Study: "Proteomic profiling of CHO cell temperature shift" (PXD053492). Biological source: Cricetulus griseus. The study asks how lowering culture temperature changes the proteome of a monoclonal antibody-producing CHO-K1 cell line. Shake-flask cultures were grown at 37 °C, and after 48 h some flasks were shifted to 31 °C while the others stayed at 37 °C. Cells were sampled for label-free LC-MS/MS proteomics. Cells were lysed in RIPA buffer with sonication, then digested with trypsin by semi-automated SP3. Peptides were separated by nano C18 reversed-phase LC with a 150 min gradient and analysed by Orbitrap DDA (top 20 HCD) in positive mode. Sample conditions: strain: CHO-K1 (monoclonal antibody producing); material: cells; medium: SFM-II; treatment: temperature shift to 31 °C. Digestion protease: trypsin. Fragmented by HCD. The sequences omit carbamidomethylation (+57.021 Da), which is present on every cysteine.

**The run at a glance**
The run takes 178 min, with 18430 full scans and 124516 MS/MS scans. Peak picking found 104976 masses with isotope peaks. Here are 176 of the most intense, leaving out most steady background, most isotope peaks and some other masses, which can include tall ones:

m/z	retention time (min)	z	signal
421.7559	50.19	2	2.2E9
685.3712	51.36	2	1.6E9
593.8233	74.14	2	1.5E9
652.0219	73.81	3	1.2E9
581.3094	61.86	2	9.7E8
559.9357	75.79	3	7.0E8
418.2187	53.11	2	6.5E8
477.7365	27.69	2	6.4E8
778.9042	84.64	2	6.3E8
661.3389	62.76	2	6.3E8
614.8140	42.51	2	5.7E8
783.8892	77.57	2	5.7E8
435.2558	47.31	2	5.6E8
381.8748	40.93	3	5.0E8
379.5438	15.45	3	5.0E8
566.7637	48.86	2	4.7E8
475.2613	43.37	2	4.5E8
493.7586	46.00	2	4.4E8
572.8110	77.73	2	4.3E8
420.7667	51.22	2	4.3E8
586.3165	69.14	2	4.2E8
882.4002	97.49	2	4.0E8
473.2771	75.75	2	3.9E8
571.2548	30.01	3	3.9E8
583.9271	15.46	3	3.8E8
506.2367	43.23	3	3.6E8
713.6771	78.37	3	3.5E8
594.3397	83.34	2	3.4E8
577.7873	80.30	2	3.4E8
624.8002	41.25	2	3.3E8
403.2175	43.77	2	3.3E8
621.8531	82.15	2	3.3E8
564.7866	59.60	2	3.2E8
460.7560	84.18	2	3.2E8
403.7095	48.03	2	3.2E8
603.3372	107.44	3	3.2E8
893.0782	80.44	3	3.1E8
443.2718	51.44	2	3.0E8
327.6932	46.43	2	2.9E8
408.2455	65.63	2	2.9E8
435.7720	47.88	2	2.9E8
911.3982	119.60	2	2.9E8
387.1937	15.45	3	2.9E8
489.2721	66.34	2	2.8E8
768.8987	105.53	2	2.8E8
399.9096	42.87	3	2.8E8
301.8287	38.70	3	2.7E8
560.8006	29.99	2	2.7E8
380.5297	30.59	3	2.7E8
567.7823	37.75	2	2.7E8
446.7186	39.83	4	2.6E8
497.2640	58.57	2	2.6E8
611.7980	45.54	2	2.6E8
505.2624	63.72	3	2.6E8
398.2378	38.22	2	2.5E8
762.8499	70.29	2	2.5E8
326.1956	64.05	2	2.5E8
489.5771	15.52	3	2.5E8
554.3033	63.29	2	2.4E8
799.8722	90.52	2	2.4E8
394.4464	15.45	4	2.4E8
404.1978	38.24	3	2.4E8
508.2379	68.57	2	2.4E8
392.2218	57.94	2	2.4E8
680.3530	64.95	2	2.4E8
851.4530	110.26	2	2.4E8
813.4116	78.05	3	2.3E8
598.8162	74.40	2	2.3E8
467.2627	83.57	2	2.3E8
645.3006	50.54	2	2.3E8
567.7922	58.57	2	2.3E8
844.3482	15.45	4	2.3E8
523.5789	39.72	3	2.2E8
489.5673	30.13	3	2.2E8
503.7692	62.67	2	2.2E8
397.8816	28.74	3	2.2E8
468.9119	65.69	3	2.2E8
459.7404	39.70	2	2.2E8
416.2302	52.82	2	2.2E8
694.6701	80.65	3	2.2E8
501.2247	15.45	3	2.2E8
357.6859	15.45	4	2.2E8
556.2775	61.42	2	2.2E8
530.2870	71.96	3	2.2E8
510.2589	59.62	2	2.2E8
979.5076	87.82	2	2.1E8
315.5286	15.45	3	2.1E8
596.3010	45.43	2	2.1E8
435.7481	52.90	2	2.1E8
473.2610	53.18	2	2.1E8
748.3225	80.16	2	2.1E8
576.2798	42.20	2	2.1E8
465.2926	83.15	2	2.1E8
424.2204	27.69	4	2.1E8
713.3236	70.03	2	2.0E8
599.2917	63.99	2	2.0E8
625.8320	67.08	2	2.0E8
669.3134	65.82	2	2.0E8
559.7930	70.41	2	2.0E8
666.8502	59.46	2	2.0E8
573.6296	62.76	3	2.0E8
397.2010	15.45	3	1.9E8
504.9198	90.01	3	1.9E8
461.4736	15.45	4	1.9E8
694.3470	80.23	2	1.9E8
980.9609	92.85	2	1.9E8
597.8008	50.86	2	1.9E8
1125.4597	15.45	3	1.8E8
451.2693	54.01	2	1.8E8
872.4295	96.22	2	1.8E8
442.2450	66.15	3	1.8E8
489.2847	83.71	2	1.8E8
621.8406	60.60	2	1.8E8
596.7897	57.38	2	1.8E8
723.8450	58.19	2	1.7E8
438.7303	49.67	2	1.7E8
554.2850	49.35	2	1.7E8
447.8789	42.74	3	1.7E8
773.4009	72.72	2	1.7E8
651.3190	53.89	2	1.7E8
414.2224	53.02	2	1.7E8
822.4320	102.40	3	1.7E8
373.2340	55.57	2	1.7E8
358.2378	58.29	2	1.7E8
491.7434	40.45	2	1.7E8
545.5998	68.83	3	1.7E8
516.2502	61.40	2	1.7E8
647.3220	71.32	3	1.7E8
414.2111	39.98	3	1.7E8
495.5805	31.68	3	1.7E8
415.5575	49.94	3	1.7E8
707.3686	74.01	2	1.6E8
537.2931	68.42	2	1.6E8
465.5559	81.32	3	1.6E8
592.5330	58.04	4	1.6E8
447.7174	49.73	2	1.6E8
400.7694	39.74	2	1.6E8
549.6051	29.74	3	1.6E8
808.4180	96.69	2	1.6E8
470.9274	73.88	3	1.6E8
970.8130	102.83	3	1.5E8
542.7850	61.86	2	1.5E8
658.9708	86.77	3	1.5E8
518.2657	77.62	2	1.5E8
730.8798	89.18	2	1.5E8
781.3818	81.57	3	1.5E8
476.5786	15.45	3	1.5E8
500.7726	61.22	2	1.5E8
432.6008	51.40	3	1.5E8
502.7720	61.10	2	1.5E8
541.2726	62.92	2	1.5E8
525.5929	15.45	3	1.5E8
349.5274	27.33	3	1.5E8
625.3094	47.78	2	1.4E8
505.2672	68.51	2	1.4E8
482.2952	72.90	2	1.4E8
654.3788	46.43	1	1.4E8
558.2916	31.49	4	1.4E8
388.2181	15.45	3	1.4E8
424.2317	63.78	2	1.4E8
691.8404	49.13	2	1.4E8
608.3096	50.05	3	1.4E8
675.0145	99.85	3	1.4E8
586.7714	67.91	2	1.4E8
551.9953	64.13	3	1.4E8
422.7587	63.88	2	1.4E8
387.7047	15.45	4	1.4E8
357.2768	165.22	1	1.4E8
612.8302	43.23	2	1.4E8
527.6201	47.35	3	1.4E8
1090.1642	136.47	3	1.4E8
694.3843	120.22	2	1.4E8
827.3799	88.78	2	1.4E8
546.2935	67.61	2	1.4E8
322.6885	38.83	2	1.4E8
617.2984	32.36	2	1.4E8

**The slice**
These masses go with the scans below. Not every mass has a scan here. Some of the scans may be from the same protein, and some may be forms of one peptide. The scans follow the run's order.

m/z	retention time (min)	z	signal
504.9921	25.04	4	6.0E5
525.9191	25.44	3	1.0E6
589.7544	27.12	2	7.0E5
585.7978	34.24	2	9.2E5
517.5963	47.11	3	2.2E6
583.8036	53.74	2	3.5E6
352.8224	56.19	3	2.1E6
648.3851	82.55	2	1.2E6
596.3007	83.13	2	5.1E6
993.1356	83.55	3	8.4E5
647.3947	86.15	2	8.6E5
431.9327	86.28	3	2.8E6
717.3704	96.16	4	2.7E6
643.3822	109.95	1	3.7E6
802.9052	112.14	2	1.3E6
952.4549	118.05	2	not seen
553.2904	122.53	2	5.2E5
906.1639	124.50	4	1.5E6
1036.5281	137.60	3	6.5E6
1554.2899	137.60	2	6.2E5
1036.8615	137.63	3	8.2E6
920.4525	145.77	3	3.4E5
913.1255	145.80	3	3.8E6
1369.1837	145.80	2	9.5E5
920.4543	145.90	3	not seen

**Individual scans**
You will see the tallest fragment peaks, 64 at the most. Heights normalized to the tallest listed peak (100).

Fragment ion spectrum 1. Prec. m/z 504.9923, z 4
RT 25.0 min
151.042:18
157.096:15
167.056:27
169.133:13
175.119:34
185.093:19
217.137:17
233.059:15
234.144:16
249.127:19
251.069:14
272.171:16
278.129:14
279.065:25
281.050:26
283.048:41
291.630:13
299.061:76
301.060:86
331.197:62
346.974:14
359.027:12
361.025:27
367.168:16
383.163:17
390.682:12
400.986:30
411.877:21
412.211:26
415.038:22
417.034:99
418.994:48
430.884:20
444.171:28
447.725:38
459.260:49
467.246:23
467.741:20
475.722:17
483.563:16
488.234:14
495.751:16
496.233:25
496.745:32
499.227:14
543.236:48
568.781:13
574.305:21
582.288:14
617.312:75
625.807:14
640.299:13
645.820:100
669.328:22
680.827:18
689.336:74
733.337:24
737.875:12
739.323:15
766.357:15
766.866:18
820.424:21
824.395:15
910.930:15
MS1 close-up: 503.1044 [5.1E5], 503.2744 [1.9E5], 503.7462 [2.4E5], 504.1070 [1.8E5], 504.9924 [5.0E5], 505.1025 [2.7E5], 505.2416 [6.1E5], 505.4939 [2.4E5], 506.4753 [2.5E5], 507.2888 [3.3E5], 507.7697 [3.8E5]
Top hit: VPSSDGPSGPCRPPASHPSK [highly likely, 90%]
Labelled peaks: 234.144 = y2, 331.197 = y3, 820.424 = y8, 568.781 = y10^2+, 617.312 = y11^2+, 411.877 = y11^3+, 645.820 = y12^2+, 430.884 = y12^3+, 689.336 = y13^2+, 737.875 = y14^2+, 910.930 = y18^2+, 543.236 = b6, 640.299 = b7, 157.096 = y3-18^2+, 680.827 = y13-17^2+, 766.357 = b16-18^2+, 169.133 = a2, 444.171 = int(PSSDG), 412.211 = y11^3+ isotope, 766.866 = b16-18^2+ isotope

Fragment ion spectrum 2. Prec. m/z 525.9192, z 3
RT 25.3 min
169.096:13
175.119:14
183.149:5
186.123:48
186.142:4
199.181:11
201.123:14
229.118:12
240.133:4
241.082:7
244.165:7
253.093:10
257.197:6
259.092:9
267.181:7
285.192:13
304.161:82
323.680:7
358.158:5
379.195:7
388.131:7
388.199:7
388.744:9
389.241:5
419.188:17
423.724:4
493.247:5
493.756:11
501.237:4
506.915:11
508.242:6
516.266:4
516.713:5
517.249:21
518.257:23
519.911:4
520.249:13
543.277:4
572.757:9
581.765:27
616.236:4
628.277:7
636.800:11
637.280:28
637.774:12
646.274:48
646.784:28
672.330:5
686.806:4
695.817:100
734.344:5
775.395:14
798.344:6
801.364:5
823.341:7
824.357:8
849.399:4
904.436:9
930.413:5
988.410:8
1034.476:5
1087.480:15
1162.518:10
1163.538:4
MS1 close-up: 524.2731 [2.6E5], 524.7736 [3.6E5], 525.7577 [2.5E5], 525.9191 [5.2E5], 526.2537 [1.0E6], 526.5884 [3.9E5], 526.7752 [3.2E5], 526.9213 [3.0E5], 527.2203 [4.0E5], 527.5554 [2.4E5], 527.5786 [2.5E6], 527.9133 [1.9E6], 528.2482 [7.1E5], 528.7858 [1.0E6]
Top hit: GKVEEEEEKVDER [almost certain, 99%]
Labelled peaks: 175.119 = y1, 304.161 = y2, 419.188 = y3, 518.257 = y4, 323.680 = y5^2+, 775.395 = y6, 388.199 = y6^2+, 904.436 = y7, 517.249 = y8^2+, 1162.518 = y9, 581.765 = y9^2+, 695.817 = y11^2+, 506.915 = y12^3+, 186.123 = b2, 285.192 = b3, 543.277 = b5, 801.364 = b7, 930.413 = b8, 636.800 = b11^2+, 379.195 = y6-18^2+, 508.242 = y8-18^2+, 572.757 = y9-18^2+, 637.280 = y10-18^2+, 637.774 = y10-17^2+, 686.806 = y11-18^2+, 169.096 = b2-17, 267.181 = b3-18, 257.197 = a3, 519.911 = precursor-18^3+, 520.249 = precursor-17^3+, 201.123 = int(VE-28), 229.118 = int(VE), 241.082 = int(EE-18), 259.092 = int(EE), 358.158 = int(VEE)

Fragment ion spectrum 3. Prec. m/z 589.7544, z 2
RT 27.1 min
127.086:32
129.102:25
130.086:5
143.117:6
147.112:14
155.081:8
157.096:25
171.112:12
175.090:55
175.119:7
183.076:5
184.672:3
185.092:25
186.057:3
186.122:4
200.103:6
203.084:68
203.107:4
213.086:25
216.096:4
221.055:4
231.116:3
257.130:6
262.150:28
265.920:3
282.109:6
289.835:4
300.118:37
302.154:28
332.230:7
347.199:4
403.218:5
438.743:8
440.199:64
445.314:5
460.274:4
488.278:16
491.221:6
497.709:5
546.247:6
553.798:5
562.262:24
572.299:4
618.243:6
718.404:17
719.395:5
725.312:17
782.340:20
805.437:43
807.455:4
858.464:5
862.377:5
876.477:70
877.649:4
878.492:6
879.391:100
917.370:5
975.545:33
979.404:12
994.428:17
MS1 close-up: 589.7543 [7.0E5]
Top hit: SPDPGYANDSR [almost certain, 99%]
Labelled peaks: 175.119 = y1, 262.150 = y2, 491.221 = y4, 562.262 = y5, 725.312 = y6, 782.340 = y7, 879.391 = y8, 440.199 = y8^2+, 994.428 = y9, 497.709 = y9^2+, 546.247 = y10^2+, 185.092 = b2, 300.118 = b3, 917.370 = b9, 862.377 = y8-17, 282.109 = b3-18, 157.096 = a2, 127.086 = int(PG-28), 155.081 = int(PG), 213.086 = int(PD)
Looks chimeric with: AMVASGSELGKK [z=2] - 147.112 = y1, 203.084 = b2, 302.154 = b3, 332.230 = y3, 445.314 = y4, 718.404 = y7, 805.437 = y8, 876.477 = y9, 975.545 = y10

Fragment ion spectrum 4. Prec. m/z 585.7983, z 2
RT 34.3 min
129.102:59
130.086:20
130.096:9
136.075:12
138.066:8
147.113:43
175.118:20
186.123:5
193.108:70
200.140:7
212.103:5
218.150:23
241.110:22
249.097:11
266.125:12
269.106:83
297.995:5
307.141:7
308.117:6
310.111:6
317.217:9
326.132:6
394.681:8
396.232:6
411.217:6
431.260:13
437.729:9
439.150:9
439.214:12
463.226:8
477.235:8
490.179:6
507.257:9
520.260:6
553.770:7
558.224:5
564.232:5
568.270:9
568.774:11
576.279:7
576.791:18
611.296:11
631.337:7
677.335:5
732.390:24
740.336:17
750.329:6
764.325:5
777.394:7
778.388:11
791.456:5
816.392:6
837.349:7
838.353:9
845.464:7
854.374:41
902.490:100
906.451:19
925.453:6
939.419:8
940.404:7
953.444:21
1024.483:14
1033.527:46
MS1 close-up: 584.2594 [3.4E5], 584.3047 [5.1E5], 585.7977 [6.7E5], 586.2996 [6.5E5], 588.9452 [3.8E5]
Top hit: HMGITAENVAK [almost certain, 99%]
Labelled peaks: 147.113 = y1, 218.150 = y2, 317.217 = y3, 431.260 = y4, 631.337 = y6, 732.390 = y7, 845.464 = y8, 902.490 = y9, 1033.527 = y10, 269.106 = b2, 326.132 = b3, 439.214 = b4, 611.296 = b6, 740.336 = b7, 854.374 = b8, 953.444 = b9, 477.235 = b9^2+, 1024.483 = b10, 129.102 = y1-18, 130.086 = y1-17, 200.140 = y2-18, 308.117 = b3-18, 837.349 = b8-17, 241.110 = a2, 411.217 = a4, 925.453 = a9, 576.791 = precursor-18^2+

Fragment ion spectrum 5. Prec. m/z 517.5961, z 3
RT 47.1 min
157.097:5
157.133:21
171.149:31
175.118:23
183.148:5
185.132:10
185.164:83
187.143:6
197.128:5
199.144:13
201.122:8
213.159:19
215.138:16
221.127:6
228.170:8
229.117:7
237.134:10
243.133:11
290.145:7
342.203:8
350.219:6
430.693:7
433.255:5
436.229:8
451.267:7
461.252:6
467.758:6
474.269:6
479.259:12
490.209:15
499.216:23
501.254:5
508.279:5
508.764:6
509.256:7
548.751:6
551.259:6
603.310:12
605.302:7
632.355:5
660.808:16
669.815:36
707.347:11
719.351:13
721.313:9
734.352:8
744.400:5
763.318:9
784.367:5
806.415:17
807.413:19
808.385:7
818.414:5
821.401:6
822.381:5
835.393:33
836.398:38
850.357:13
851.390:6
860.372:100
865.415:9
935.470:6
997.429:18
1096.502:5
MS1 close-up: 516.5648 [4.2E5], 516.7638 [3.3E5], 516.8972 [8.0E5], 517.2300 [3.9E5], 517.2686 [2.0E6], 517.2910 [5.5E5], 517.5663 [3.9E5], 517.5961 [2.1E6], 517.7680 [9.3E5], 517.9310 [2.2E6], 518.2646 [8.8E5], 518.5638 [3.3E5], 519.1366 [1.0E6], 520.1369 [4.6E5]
Top hit: LVEIVHPSQEEDR [almost certain, 99%]
Labelled peaks: 175.118 = y1, 290.145 = y2, 763.318 = y6, 860.372 = y7, 430.693 = y7^2+, 997.429 = y8, 499.216 = y8^2+, 1096.502 = y9, 548.751 = y9^2+, 605.302 = y10^2+, 669.815 = y11^2+, 719.351 = y12^2+, 213.159 = b2, 342.203 = b3, 490.209 = y8-18^2+, 660.808 = y11-18^2+, 185.164 = a2, 201.122 = int(VE-28), 215.138 = int(EI-28), 229.117 = int(VE), 237.134 = int(VH), 243.133 = int(EI), 350.219 = int(IVH), 479.259 = int(EIVH)

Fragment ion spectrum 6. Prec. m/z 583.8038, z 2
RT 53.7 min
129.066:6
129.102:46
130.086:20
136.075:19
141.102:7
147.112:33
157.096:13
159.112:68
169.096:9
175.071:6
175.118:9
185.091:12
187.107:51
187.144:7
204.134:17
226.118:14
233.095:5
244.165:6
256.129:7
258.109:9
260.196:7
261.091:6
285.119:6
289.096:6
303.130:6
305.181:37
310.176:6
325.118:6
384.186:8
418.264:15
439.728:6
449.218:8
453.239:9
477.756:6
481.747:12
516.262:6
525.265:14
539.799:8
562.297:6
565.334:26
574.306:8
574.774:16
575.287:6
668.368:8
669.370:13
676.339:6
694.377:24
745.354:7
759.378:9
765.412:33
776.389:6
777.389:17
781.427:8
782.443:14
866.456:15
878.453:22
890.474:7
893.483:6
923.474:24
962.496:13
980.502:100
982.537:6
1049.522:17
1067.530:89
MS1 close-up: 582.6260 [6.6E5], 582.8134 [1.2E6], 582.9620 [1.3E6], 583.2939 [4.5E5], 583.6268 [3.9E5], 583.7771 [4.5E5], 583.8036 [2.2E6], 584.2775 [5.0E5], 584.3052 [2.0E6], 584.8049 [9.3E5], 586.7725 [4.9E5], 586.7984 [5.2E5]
Top hit: VSGGTAEFITGK [almost certain, 99%]
Labelled peaks: 147.112 = y1, 204.134 = y2, 305.181 = y3, 418.264 = y4, 565.334 = y5, 694.377 = y6, 765.412 = y7, 866.456 = y8, 923.474 = y9, 980.502 = y10, 1067.530 = y11, 187.107 = b2, 129.102 = y1-18, 130.086 = y1-17, 453.239 = y9-18^2+, 962.496 = y10-18, 481.747 = y10-18^2+, 1049.522 = y11-18, 525.265 = y11-18^2+, 169.096 = b2-18, 226.118 = b3-18, 384.186 = b5-18, 159.112 = a2, 575.287 = precursor-17^2+, 303.130 = int(SGGT)

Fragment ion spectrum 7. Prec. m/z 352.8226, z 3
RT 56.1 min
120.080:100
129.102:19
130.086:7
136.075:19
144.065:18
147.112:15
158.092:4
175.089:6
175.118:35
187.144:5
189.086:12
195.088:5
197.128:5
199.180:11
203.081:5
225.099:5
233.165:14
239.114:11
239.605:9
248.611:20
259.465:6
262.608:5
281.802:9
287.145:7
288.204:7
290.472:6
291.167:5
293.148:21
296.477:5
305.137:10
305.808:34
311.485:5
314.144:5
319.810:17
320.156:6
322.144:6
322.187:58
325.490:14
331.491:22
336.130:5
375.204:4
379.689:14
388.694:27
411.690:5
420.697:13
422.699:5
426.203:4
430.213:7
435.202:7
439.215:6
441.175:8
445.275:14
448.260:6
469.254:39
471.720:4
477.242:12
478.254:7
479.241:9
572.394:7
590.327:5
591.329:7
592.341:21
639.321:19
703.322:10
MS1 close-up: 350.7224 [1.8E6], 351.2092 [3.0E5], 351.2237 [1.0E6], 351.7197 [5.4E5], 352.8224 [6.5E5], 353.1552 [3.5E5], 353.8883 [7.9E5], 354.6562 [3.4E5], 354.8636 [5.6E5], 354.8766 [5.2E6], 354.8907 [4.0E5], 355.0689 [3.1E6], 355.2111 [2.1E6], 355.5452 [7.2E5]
Top hit: DTHSM[Oxidation]FFR [almost certain, 99%]
Labelled peaks: 175.118 = y1, 322.187 = y2, 469.254 = y3, 703.322 = y5, 420.697 = y6^2+, 441.175 = b4, 158.092 = y1-17, 639.321 = y5-64, 388.694 = y6-64^2+, 411.690 = y6-18^2+, 336.130 = b3-18, 189.086 = a2, 331.491 = precursor-64^3+, 120.080 = F immonium

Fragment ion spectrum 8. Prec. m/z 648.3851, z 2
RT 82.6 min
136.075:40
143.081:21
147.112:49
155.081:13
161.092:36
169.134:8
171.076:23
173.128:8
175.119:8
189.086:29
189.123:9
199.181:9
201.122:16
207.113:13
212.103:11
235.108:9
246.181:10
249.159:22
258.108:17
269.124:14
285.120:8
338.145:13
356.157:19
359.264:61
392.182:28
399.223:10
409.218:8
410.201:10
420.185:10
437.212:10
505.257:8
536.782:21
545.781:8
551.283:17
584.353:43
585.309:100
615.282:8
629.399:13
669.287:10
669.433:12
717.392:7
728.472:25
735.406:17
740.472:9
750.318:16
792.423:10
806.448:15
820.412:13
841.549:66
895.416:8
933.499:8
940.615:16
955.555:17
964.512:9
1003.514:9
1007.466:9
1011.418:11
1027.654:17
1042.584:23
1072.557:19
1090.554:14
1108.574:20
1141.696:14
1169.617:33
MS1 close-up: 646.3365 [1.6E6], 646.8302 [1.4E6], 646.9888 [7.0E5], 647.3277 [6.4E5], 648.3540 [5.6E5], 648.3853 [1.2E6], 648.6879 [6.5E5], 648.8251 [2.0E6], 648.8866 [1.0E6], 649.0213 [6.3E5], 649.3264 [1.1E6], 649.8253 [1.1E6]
Top hit: GPNSVLVQQLIK [almost certain, 99%]
Labelled peaks: 147.112 = y1, 629.399 = y5, 728.472 = y6, 841.549 = y7, 940.615 = y8, 1027.654 = y9, 1141.696 = y10, 155.081 = b2, 269.124 = b3, 356.157 = b4, 338.145 = b4-18, 437.212 = b5-18, 551.283 = b6-17

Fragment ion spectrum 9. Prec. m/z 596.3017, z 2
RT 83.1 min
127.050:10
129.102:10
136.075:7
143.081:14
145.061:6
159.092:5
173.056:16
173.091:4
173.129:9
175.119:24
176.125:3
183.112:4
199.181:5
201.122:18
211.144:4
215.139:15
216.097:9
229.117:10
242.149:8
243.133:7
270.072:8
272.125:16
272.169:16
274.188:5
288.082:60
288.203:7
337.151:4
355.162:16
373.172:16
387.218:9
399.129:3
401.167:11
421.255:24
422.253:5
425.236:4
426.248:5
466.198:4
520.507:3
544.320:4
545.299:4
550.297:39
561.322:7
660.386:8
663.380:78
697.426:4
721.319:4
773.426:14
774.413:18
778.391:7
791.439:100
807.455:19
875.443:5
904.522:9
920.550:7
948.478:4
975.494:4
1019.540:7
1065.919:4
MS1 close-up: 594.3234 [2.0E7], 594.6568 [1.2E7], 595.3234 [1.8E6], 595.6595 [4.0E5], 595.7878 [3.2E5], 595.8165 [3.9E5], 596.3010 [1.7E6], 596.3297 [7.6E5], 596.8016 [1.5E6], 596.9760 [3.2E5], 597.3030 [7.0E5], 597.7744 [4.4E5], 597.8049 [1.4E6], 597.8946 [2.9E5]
Top hit: GDDIQLEFVR [almost certain, 99%]
Labelled peaks: 175.119 = y1, 274.188 = y2, 421.255 = y3, 550.297 = y4, 663.380 = y5, 791.439 = y6, 904.522 = y7, 1019.540 = y8, 173.056 = b2, 288.082 = b3, 401.167 = b4, 773.426 = y6-18, 774.413 = y6-17, 387.218 = y6-18^2+, 270.072 = b3-18, 145.061 = a2, 373.172 = a4, 201.122 = int(DI-28), 215.139 = int(LE-28), 229.117 = int(DI), 242.149 = int(IQ), 243.133 = int(LE)

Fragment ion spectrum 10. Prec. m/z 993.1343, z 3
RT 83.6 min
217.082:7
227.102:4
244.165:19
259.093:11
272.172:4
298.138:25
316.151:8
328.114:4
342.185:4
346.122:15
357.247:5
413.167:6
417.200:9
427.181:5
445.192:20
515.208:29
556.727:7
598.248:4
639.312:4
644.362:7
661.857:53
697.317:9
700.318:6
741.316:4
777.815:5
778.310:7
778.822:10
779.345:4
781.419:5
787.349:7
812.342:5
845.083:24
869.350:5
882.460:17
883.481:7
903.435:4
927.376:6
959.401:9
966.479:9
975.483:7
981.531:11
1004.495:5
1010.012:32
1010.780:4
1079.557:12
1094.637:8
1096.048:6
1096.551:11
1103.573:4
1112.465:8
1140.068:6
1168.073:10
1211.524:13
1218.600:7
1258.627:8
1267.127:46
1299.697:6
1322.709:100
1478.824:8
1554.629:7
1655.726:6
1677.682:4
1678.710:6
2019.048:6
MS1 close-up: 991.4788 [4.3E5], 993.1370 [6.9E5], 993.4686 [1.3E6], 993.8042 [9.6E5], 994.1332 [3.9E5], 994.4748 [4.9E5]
Top hit: VSEEPTGSGDPEADQGVPMLVTHGTELPK [almost certain, 99%]
Labelled peaks: 244.165 = y2, 357.247 = y3, 644.362 = y6, 781.419 = y7, 882.460 = y8, 981.531 = y9, 1094.637 = y10, 1322.709 = y12, 661.857 = y12^2+, 1478.824 = y14, 2019.048 = y19, 1010.012 = y19^2+, 1096.048 = y21^2+, 1168.073 = y23^2+, 1218.600 = y24^2+, 1267.127 = y25^2+, 316.151 = b3, 445.192 = b4, 700.318 = b7, 787.349 = b8, 959.401 = b10, 1655.726 = b17, 1258.627 = y25-17^2+, 298.138 = b3-18, 427.181 = b4-18, 417.200 = a4, 217.082 = int(SE), 227.102 = int(EP), 259.093 = int(EE), 342.185 = int(PML), 413.167 = int(DPEA), 515.208 = int(PTGSGD), 598.248 = int(PEADQG), 1096.551 = y21^2+ isotope

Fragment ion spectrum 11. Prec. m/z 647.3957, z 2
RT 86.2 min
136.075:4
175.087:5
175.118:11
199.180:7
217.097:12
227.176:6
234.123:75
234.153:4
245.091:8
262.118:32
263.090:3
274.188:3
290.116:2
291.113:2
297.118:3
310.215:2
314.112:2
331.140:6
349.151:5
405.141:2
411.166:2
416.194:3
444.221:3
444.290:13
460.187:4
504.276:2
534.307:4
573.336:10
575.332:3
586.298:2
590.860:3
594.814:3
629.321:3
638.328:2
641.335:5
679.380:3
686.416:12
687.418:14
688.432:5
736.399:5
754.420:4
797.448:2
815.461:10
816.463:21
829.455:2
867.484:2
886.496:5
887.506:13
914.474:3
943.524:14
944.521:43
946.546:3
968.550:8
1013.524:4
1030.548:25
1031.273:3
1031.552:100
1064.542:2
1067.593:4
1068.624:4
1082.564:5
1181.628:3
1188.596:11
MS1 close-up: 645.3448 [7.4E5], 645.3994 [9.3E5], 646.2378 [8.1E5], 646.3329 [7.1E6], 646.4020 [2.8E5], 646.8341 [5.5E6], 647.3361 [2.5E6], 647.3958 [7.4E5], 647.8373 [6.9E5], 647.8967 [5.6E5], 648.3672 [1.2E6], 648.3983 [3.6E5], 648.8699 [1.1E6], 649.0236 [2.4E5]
Top hit: ILVTLLHSLER [highly likely, 90%]
Labelled peaks: 175.118 = y1, 504.276 = y4, 641.335 = y5, 754.420 = y6, 968.550 = y8, 534.307 = y9^2+, 590.860 = y10^2+, 227.176 = b2, 736.399 = y6-18, 199.180 = a2
Looks chimeric with: NFSGAELEGLVR [z=2] - 262.118 = b2, 274.188 = y2, 349.151 = b3, 444.290 = y4, 573.336 = y5, 686.416 = y6, 815.461 = y7, 886.496 = y8, 943.524 = y9, 1030.548 = y10

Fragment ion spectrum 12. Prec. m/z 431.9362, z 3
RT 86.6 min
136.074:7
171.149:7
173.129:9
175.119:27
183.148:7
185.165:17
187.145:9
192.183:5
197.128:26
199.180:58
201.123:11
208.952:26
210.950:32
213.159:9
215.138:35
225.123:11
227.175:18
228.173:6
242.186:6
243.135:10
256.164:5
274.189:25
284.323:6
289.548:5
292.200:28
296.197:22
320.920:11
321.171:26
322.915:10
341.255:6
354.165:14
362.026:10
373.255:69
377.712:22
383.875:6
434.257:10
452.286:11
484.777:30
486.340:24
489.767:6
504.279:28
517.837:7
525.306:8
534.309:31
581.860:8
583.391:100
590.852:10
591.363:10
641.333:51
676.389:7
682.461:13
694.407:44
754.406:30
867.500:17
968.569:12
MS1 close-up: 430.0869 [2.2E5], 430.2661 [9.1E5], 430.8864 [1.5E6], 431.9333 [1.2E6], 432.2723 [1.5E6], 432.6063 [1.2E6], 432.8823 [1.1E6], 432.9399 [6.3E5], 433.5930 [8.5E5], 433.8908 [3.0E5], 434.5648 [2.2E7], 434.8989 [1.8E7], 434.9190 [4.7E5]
The same neutral mass as scan 11, in a different charge state and at about the same time. Shared peaks include scan 11's b2, y1, y4, y5, y6, y8, y9^2+ and y10^2+.
Top hit: ILVTLLHSLER [highly likely, 90%]
Labelled peaks: 175.119 = y1, 504.279 = y4, 641.333 = y5, 321.171 = y5^2+, 754.406 = y6, 377.712 = y6^2+, 867.500 = y7, 434.257 = y7^2+, 968.569 = y8, 484.777 = y8^2+, 534.309 = y9^2+, 590.852 = y10^2+, 227.175 = b2, 525.306 = y9-18^2+, 581.860 = y10-18^2+, 199.180 = a2

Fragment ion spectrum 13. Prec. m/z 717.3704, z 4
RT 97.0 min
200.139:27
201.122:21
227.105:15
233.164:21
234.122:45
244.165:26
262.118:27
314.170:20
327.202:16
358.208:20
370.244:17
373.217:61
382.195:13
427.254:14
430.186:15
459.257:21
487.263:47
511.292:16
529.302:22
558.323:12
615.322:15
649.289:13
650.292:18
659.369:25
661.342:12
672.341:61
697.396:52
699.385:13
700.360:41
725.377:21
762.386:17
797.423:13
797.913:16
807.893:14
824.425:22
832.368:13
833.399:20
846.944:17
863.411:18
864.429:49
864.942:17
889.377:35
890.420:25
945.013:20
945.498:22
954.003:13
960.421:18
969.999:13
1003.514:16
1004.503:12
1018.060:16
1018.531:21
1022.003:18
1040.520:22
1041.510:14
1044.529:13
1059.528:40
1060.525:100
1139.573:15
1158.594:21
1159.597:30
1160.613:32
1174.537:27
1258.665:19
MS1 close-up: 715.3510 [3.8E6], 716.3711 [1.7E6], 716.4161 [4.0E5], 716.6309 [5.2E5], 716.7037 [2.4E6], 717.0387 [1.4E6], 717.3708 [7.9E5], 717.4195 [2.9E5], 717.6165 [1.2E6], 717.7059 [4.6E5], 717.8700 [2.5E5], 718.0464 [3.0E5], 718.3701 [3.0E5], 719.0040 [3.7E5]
Top hit: AKVAPEEVSEVIFGHVLTAGCGQNPTR [highly likely, 90%]
Labelled peaks: 373.217 = y3, 487.263 = y4, 615.322 = y5, 672.341 = y6, 832.368 = y7, 889.377 = y8, 960.421 = y9, 1174.537 = y11, 807.893 = y15^2+, 864.429 = y16^2+, 1022.003 = y19^2+, 200.139 = b2, 370.244 = b4, 725.377 = b7, 1040.520 = b10, 1139.573 = b11, 700.360 = b13^2+, 797.423 = b15^2+, 846.944 = b16^2+, 954.003 = b18^2+, 1018.060 = b20^2+, 945.013 = b18-18^2+, 945.498 = b18-17^2+
Looks chimeric with: NFTASAGIQVVGDDLTVTNPK [z=3] - 244.165 = y2, 262.118 = b2, 358.208 = y3, 459.257 = y4, 558.323 = y5, 649.289 = b7, 659.369 = y6, 1059.528 = y10, 1158.594 = y11

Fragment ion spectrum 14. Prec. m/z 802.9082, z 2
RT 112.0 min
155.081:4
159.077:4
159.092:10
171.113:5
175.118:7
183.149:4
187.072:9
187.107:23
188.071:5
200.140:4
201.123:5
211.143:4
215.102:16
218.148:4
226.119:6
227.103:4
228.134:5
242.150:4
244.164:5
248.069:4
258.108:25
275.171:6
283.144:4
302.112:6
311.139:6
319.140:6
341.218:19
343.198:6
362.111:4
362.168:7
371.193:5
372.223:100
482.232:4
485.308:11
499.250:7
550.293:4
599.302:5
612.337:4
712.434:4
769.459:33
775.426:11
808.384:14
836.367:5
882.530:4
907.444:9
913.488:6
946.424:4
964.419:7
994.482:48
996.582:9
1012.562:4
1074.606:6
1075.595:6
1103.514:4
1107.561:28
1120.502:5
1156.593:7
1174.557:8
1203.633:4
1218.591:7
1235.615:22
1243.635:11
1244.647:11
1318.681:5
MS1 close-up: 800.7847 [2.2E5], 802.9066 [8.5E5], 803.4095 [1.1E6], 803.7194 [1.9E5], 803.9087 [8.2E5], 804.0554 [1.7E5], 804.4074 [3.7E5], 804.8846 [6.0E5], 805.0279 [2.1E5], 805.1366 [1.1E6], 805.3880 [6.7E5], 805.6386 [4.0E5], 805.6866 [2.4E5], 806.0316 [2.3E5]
Top hit: DVFSCNIGNLLPGAK [almost certain, 99%]
Labelled peaks: 218.148 = y2, 275.171 = y3, 372.223 = y4, 485.308 = y5, 712.434 = y7, 769.459 = y8, 882.530 = y9, 996.582 = y10, 1156.593 = y11, 1243.635 = y12, 215.102 = b2, 362.168 = b3, 836.367 = b7, 1120.502 = b10, 200.140 = y2-18, 201.123 = y2-17, 187.107 = a2, 226.119 = int(PGA), 341.218 = int(NLL), 362.111 = int(SCN), 1244.647 = y12 isotope
Looks chimeric with: ADALQLSVEEFVER [z=2] - 175.118 = y1, 187.072 = b2, 258.108 = b3, 371.193 = b4, 499.250 = b5, 550.293 = y4, 612.337 = b6, 808.384 = y6, 907.444 = y7, 994.482 = y8, 1107.561 = y9, 1235.615 = y10

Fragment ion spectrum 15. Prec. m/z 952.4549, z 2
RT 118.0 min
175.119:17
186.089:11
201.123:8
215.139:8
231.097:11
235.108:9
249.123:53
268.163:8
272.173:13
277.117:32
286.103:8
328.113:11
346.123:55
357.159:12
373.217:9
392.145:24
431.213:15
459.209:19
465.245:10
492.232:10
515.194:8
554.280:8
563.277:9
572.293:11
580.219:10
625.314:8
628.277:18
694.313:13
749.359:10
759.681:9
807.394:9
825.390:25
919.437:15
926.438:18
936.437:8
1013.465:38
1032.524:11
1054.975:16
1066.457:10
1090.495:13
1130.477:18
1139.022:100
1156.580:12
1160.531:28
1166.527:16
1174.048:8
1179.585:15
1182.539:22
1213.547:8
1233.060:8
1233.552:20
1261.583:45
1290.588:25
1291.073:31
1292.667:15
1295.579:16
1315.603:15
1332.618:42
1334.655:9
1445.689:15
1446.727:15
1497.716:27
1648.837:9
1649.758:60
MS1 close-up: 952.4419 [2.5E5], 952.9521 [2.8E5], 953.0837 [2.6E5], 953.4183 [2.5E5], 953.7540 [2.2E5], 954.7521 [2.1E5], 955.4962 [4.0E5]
Top hit: TEDLLATFSGFQENGFK [almost certain, 99%]
Labelled peaks: 465.245 = y4, 926.438 = y8, 1013.465 = y9, 1160.531 = y10, 1261.583 = y11, 1332.618 = y12, 1445.689 = y13, 231.097 = b2, 346.123 = b3, 459.209 = b4, 572.293 = b5, 1315.603 = y12-17, 328.113 = b3-18, 554.280 = b5-18, 625.314 = b6-18, 431.213 = a4
Looks chimeric with: ANAPCVIFIDELDSVGGK [z=2] - 186.089 = b2, 919.437 = y9, 1032.524 = y10, 1179.585 = y11, 1292.667 = y12

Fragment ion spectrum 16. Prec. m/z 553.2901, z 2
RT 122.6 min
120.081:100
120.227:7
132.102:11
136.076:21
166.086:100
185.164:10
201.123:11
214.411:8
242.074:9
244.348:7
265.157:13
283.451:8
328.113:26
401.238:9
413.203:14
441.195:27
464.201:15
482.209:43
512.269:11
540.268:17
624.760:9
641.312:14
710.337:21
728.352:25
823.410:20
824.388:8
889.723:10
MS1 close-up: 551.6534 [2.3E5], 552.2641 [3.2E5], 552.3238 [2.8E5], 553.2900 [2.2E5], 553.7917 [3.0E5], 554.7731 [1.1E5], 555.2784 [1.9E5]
Top hit: LSVTPDDLVF [almost certain, 99%]
Labelled peaks: 166.086 = y1, 265.157 = y2, 201.123 = b2, 401.238 = b4, 728.352 = b7, 710.337 = b7-18, 823.410 = b8-18, 328.113 = int(PDD), 413.203 = int(VTPD), 441.195 = int(PDDL), 540.268 = int(PDDLV), 120.081 = F immonium

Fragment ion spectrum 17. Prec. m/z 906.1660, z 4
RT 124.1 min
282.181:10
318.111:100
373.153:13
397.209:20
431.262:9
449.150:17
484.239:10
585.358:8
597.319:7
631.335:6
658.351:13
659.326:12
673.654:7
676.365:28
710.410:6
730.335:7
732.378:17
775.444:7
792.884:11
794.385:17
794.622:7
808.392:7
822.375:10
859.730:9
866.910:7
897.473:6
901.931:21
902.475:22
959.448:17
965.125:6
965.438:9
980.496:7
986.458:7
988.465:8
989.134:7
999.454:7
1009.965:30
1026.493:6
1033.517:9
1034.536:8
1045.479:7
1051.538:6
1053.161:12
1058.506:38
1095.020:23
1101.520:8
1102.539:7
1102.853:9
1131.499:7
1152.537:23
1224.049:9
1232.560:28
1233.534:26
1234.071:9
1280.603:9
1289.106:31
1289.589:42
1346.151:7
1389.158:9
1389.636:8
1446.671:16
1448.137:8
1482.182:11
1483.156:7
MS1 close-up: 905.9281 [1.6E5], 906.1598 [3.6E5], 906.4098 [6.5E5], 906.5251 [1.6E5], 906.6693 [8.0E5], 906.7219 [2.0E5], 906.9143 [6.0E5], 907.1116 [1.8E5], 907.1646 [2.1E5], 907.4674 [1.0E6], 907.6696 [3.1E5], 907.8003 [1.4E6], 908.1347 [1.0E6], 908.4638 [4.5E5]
Compared with scan 4, the neutral mass is about 2451.05 Da heavier. Shared peaks include scan 4's y4, y6, y7 and y10.
Top hit: MGEMPLADSILCDGLTDAFHNYHMGITAENVAK [almost certain, 99%]
Labelled peaks: 431.262 = y4, 631.335 = y6, 732.378 = y7, 1033.517 = y10, 792.884 = y14^2+, 901.931 = y16^2+, 959.448 = y17^2+, 1009.965 = y18^2+, 673.654 = y18^3+, 1095.020 = y20^2+, 1152.537 = y21^2+, 1232.560 = y22^2+, 1289.106 = y23^2+, 859.730 = y23^3+, 1389.158 = y25^2+, 1446.671 = y26^2+, 1482.182 = y27^2+, 988.465 = y27^3+, 1058.506 = y29^3+, 318.111 = b3, 449.150 = b4, 730.335 = b7, 1045.479 = b10, 1224.049 = y22-17^2+, 1280.603 = y23-17^2+, 282.181 = int(PLA), 397.209 = int(PLAD), 484.239 = int(PLADS), 597.319 = int(PLADSI)

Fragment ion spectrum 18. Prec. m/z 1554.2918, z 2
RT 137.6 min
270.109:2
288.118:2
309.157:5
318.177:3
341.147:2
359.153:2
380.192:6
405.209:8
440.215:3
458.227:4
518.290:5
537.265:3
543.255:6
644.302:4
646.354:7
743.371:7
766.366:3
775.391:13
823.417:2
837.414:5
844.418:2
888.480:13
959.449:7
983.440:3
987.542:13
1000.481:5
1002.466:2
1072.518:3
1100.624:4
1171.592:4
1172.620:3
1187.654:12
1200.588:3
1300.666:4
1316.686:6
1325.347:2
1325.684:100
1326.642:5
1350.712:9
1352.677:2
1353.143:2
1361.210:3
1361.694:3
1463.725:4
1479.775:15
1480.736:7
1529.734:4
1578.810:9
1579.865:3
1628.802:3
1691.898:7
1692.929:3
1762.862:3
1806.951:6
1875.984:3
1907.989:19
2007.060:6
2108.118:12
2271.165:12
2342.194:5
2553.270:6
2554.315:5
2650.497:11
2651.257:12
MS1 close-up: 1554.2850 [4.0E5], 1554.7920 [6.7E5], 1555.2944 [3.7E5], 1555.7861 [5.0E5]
Top hit: VGETAPPNAYTVTDLVEYSIVIEQLSNGK [almost certain, 99%]
Labelled peaks: 318.177 = y3, 405.209 = y4, 518.290 = y5, 646.354 = y6, 775.391 = y7, 888.480 = y8, 987.542 = y9, 1100.624 = y10, 1187.654 = y11, 1350.712 = y12, 1479.775 = y13, 1578.810 = y14, 1691.898 = y15, 1806.951 = y16, 1907.989 = y17, 2007.060 = y18, 2108.118 = y19, 2271.165 = y20, 2342.194 = y21, 1171.592 = y21^2+, 2553.270 = y23, 1325.684 = y24^2+, 1361.210 = y25^2+, 458.227 = b5, 766.366 = b8, 837.414 = b9, 1000.481 = b10, 1200.588 = b12, 1529.734 = b15, 1628.802 = b16, 1316.686 = y24-18^2+, 1352.677 = y25-17^2+, 440.215 = b5-18, 537.265 = b6-18, 983.440 = b10-17, 270.109 = int(GET-18), 288.118 = int(GET), 309.157 = int(PPN), 359.153 = int(GETA), 380.192 = int(APPN), 543.255 = int(PPNAY), 644.302 = int(PPNAYT)

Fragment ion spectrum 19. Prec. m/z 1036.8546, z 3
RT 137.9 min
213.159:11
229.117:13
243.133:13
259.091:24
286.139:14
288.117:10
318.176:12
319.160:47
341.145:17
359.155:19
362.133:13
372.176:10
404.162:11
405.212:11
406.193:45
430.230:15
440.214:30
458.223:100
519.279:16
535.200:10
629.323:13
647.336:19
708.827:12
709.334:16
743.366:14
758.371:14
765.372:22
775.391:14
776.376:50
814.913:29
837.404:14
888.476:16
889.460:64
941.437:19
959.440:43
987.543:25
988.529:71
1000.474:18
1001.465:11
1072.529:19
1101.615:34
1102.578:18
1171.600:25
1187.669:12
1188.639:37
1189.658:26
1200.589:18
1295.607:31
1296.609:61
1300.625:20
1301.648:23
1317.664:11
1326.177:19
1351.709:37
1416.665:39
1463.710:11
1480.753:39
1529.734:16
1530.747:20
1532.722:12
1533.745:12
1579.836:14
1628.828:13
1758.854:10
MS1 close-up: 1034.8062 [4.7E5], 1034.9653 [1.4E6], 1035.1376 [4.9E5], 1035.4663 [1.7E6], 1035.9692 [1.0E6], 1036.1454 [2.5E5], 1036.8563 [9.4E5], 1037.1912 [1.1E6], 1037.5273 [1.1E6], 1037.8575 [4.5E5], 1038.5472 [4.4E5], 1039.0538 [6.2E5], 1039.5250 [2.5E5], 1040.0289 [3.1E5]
Relative to scan 18, this peptide measures about 0.97 Da heavier. The peaks in common include scan 18's b5, b9, b10, b12, b15 and b16. Shifted by that mass: scan 18's y6 to 647.336, y7 to 776.376, y8 to 889.460, y9 to 988.529, y10 to 1101.615.
Top hit: VGETAPPNAYTVTDLVEYSIVIEQLSN[Deamidated]GK [highly likely, 90%]
Labelled peaks: 319.160 = y3, 406.193 = y4, 519.279 = y5, 647.336 = y6, 776.376 = y7, 889.460 = y8, 988.529 = y9, 1101.615 = y10, 1188.639 = y11, 1351.709 = y12, 1480.753 = y13, 1579.836 = y14, 1326.177 = y24^2+, 286.139 = b3, 458.223 = b5, 837.404 = b9, 1000.474 = b10, 1200.589 = b12, 1301.648 = b13, 1416.665 = b14, 1529.734 = b15, 1628.828 = b16, 629.323 = y6-18, 758.371 = y7-18, 1463.710 = y13-17, 1317.664 = y24-17^2+, 440.214 = b5-18, 430.230 = a5, 213.159 = int(LV), 229.117 = int(DL), 243.133 = int(IE), 288.117 = int(GET), 359.155 = int(GETA), 1530.747 = b15 isotope

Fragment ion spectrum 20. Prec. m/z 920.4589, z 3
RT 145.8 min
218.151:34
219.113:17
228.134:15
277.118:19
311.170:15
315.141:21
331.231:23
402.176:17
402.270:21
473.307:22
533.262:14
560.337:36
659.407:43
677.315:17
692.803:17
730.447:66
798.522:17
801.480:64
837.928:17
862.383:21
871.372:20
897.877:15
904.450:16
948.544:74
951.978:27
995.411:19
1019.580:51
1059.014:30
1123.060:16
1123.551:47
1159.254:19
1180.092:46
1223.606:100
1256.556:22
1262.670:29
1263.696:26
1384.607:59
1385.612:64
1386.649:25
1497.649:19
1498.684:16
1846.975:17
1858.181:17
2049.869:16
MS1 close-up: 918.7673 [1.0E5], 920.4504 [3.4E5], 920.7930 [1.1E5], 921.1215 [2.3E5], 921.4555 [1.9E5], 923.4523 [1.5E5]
Top hit: AGWSLEDVDLFEINEAFAAVSAAIAK with a sodium ion in place of a proton (+21.982 Da); the site is not settled [highly likely, 90%]
Labelled peaks: 218.151 = y2, 331.231 = y3, 402.270 = y4, 473.307 = y5, 560.337 = y6, 659.407 = y7, 730.447 = y8, 801.480 = y9, 948.544 = y10, 1019.580 = y11, 1262.670 = y13, 1123.060 = y21^2+, 315.141 = b3, 402.176 = b4, 995.411 = b9, 1384.607 = b12, 862.383 = b8-18, 219.113 = int(AF), 228.134 = int(IN), 277.118 = int(FE), 1385.612 = b12 isotope

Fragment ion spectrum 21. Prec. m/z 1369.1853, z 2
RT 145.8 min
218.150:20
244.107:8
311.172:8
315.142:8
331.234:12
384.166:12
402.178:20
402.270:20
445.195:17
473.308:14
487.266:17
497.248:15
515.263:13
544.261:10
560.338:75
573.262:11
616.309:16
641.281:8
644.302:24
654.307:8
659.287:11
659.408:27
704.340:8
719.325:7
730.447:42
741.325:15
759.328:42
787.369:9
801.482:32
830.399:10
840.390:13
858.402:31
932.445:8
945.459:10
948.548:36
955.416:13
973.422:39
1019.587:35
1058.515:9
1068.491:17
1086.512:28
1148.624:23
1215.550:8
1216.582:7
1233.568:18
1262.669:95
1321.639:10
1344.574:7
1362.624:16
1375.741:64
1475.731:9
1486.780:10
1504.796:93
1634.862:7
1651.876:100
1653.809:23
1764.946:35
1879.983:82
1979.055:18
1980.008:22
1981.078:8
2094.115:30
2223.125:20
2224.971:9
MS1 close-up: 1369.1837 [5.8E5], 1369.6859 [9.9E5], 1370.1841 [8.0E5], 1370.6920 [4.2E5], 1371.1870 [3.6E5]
Against scan 20, the neutral mass is about 22.00 Da lighter. The peaks in common include scan 20's y5, y6, y7, y8, y9, y10, y11 and y13. Moved by the same mass: that scan's b9 to 973.422, b12 to 1362.624.
Top hit: AGWSLEDVDLFEINEAFAAVSAAIAK [almost certain, 99%]
Labelled peaks: 218.150 = y2, 331.234 = y3, 402.270 = y4, 473.308 = y5, 560.338 = y6, 659.408 = y7, 730.447 = y8, 801.482 = y9, 948.548 = y10, 1019.587 = y11, 1148.624 = y12, 1262.669 = y13, 1375.741 = y14, 1504.796 = y15, 1651.876 = y16, 1764.946 = y17, 1879.983 = y18, 1979.055 = y19, 2223.125 = y21, 315.142 = b3, 402.178 = b4, 515.263 = b5, 644.302 = b6, 759.328 = b7, 858.402 = b8, 973.422 = b9, 1086.512 = b10, 1233.568 = b11, 1362.624 = b12, 1486.780 = y15-18, 1634.862 = y16-17, 384.166 = b4-18, 497.248 = b5-18, 741.325 = b7-18, 840.390 = b8-18, 955.416 = b9-18, 1068.491 = b10-18, 1215.550 = b11-18, 487.266 = a5, 616.309 = a6, 830.399 = a8, 1058.515 = a10, 244.107 = int(GW), 445.195 = int(SLED)

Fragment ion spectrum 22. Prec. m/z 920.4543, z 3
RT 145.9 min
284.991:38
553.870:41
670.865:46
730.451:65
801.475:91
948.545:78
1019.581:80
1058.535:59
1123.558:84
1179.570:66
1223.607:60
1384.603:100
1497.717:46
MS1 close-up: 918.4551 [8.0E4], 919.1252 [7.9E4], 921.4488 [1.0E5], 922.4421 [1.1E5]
Top hit: AGWSLEDVDLFEINEAFAAVSAAIAK with a sodium ion in place of a proton (+21.982 Da) (unlocalised) [about even, 40%]
Labelled peaks: 730.451 = y8, 801.475 = y9, 948.545 = y10, 1019.581 = y11, 1058.535 = y20^2+, 1384.603 = b12, 1497.717 = b13

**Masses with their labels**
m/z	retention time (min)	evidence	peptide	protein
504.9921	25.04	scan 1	VPSSDGPSGPCRPPASHPSK	R3hcc1
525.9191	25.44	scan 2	GKVEEEEEKVDER	R3hcc1
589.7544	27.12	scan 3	SPDPGYANDSR	R3hcc1
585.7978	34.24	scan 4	HMGITAENVAK	Acetyl-CoA acetyltransferase, cytosolic (G3HGP4)
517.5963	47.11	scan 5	LVEIVHPSQEEDR	Ppp6r3
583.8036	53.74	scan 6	VSGGTAEFITGK	von Willebrand factor A domain-containing protein 5A (G3IC91)
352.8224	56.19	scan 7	DTHSM[Oxidation]FFR	Ddost
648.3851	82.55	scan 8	GPNSVLVQQLIK	Ppp6r3
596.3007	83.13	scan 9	GDDIQLEFVR	Ddost
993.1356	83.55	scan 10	VSEEPTGSGDPEADQGVPMLVTHGTELPK	R3hcc1
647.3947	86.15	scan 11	ILVTLLHSLER	Acetyl-CoA acetyltransferase, cytosolic (G3HGP4)
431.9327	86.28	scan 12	ILVTLLHSLER	Acetyl-CoA acetyltransferase, cytosolic (G3HGP4)
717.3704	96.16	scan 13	AKVAPEEVSEVIFGHVLTAGCGQNPTR	Acetyl-CoA acetyltransferase, cytosolic (G3HGP4)
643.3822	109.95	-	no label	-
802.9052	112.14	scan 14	DVFSCNIGNLLPGAK	von Willebrand factor A domain-containing protein 5A (G3IC91)
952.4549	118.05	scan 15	TEDLLATFSGFQENGFK	R3hcc1
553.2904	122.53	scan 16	LSVTPDDLVF	von Willebrand factor A domain-containing protein 5A (G3IC91)
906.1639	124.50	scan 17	MGEMPLADSILCDGLTDAFHNYHMGITAENVAK	Acetyl-CoA acetyltransferase, cytosolic (G3HGP4)
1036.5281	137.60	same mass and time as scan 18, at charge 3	VGETAPPNAYTVTDLVEYSIVIEQLSNGK	Ddost
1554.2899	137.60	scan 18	VGETAPPNAYTVTDLVEYSIVIEQLSNGK	Ddost
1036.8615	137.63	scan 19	VGETAPPNAYTVTDLVEYSIVIEQLSN[Deamidated]GK	Ddost
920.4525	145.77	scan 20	AGWSLEDVDLFEINEAFAAVSAAIAK + a sodium ion in place of a proton (+21.982 Da) (site open)	Acetyl-CoA acetyltransferase, cytosolic (G3HGP4)
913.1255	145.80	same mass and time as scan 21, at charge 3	AGWSLEDVDLFEINEAFAAVSAAIAK	Acetyl-CoA acetyltransferase, cytosolic (G3HGP4)
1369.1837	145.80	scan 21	AGWSLEDVDLFEINEAFAAVSAAIAK	Acetyl-CoA acetyltransferase, cytosolic (G3HGP4)
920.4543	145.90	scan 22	AGWSLEDVDLFEINEAFAAVSAAIAK with a sodium ion in place of a proton (+21.982 Da); the site is not settled (only a guess)	Acetyl-CoA acetyltransferase, cytosolic (G3HGP4), if the peptide is right

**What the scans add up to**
- Scans 1, 2, 3, 10 and 15: 5 peptides of R3H and coiled-coil domain-containing protein 1 (R3hcc1, A0A9J7KEL6). These scans cover residues 180-199, 263-302, 374-386 and 494-510 of its 604 residues.
- Scans 4, 11, 12, 13, 17, 20 and 21: 5 peptides of Acetyl-CoA acetyltransferase, cytosolic (LOC100760000, G3HGP4). These scans cover residues 45-71, 137-169, 308-333 and 362-372 of its 397 residues. Scan 22 may belong here too.
- Scans 5 and 8: 2 peptides of Serine/threonine-protein phosphatase 6 regulatory subunit 3 isoform X1 (Ppp6r3, A0A9J7JKW5). These scans cover residues 195-207 and 475-486 of its 889 residues.
- Scans 6, 14 and 16: 3 peptides of von Willebrand factor A domain-containing protein 5A (I79_021281, G3IC91). These scans cover residues 108-122, 436-447 and 823-832 of its 832 residues.
- Scans 7, 9, 18 and 19: 3 peptides of Dolichyl-diphosphooligosaccharide--protein glycosyltransferase 48 kDa subunit (Ddost, G3H9T1). These scans cover residues 43-50, 301-329 and 335-344 of its 441 residues.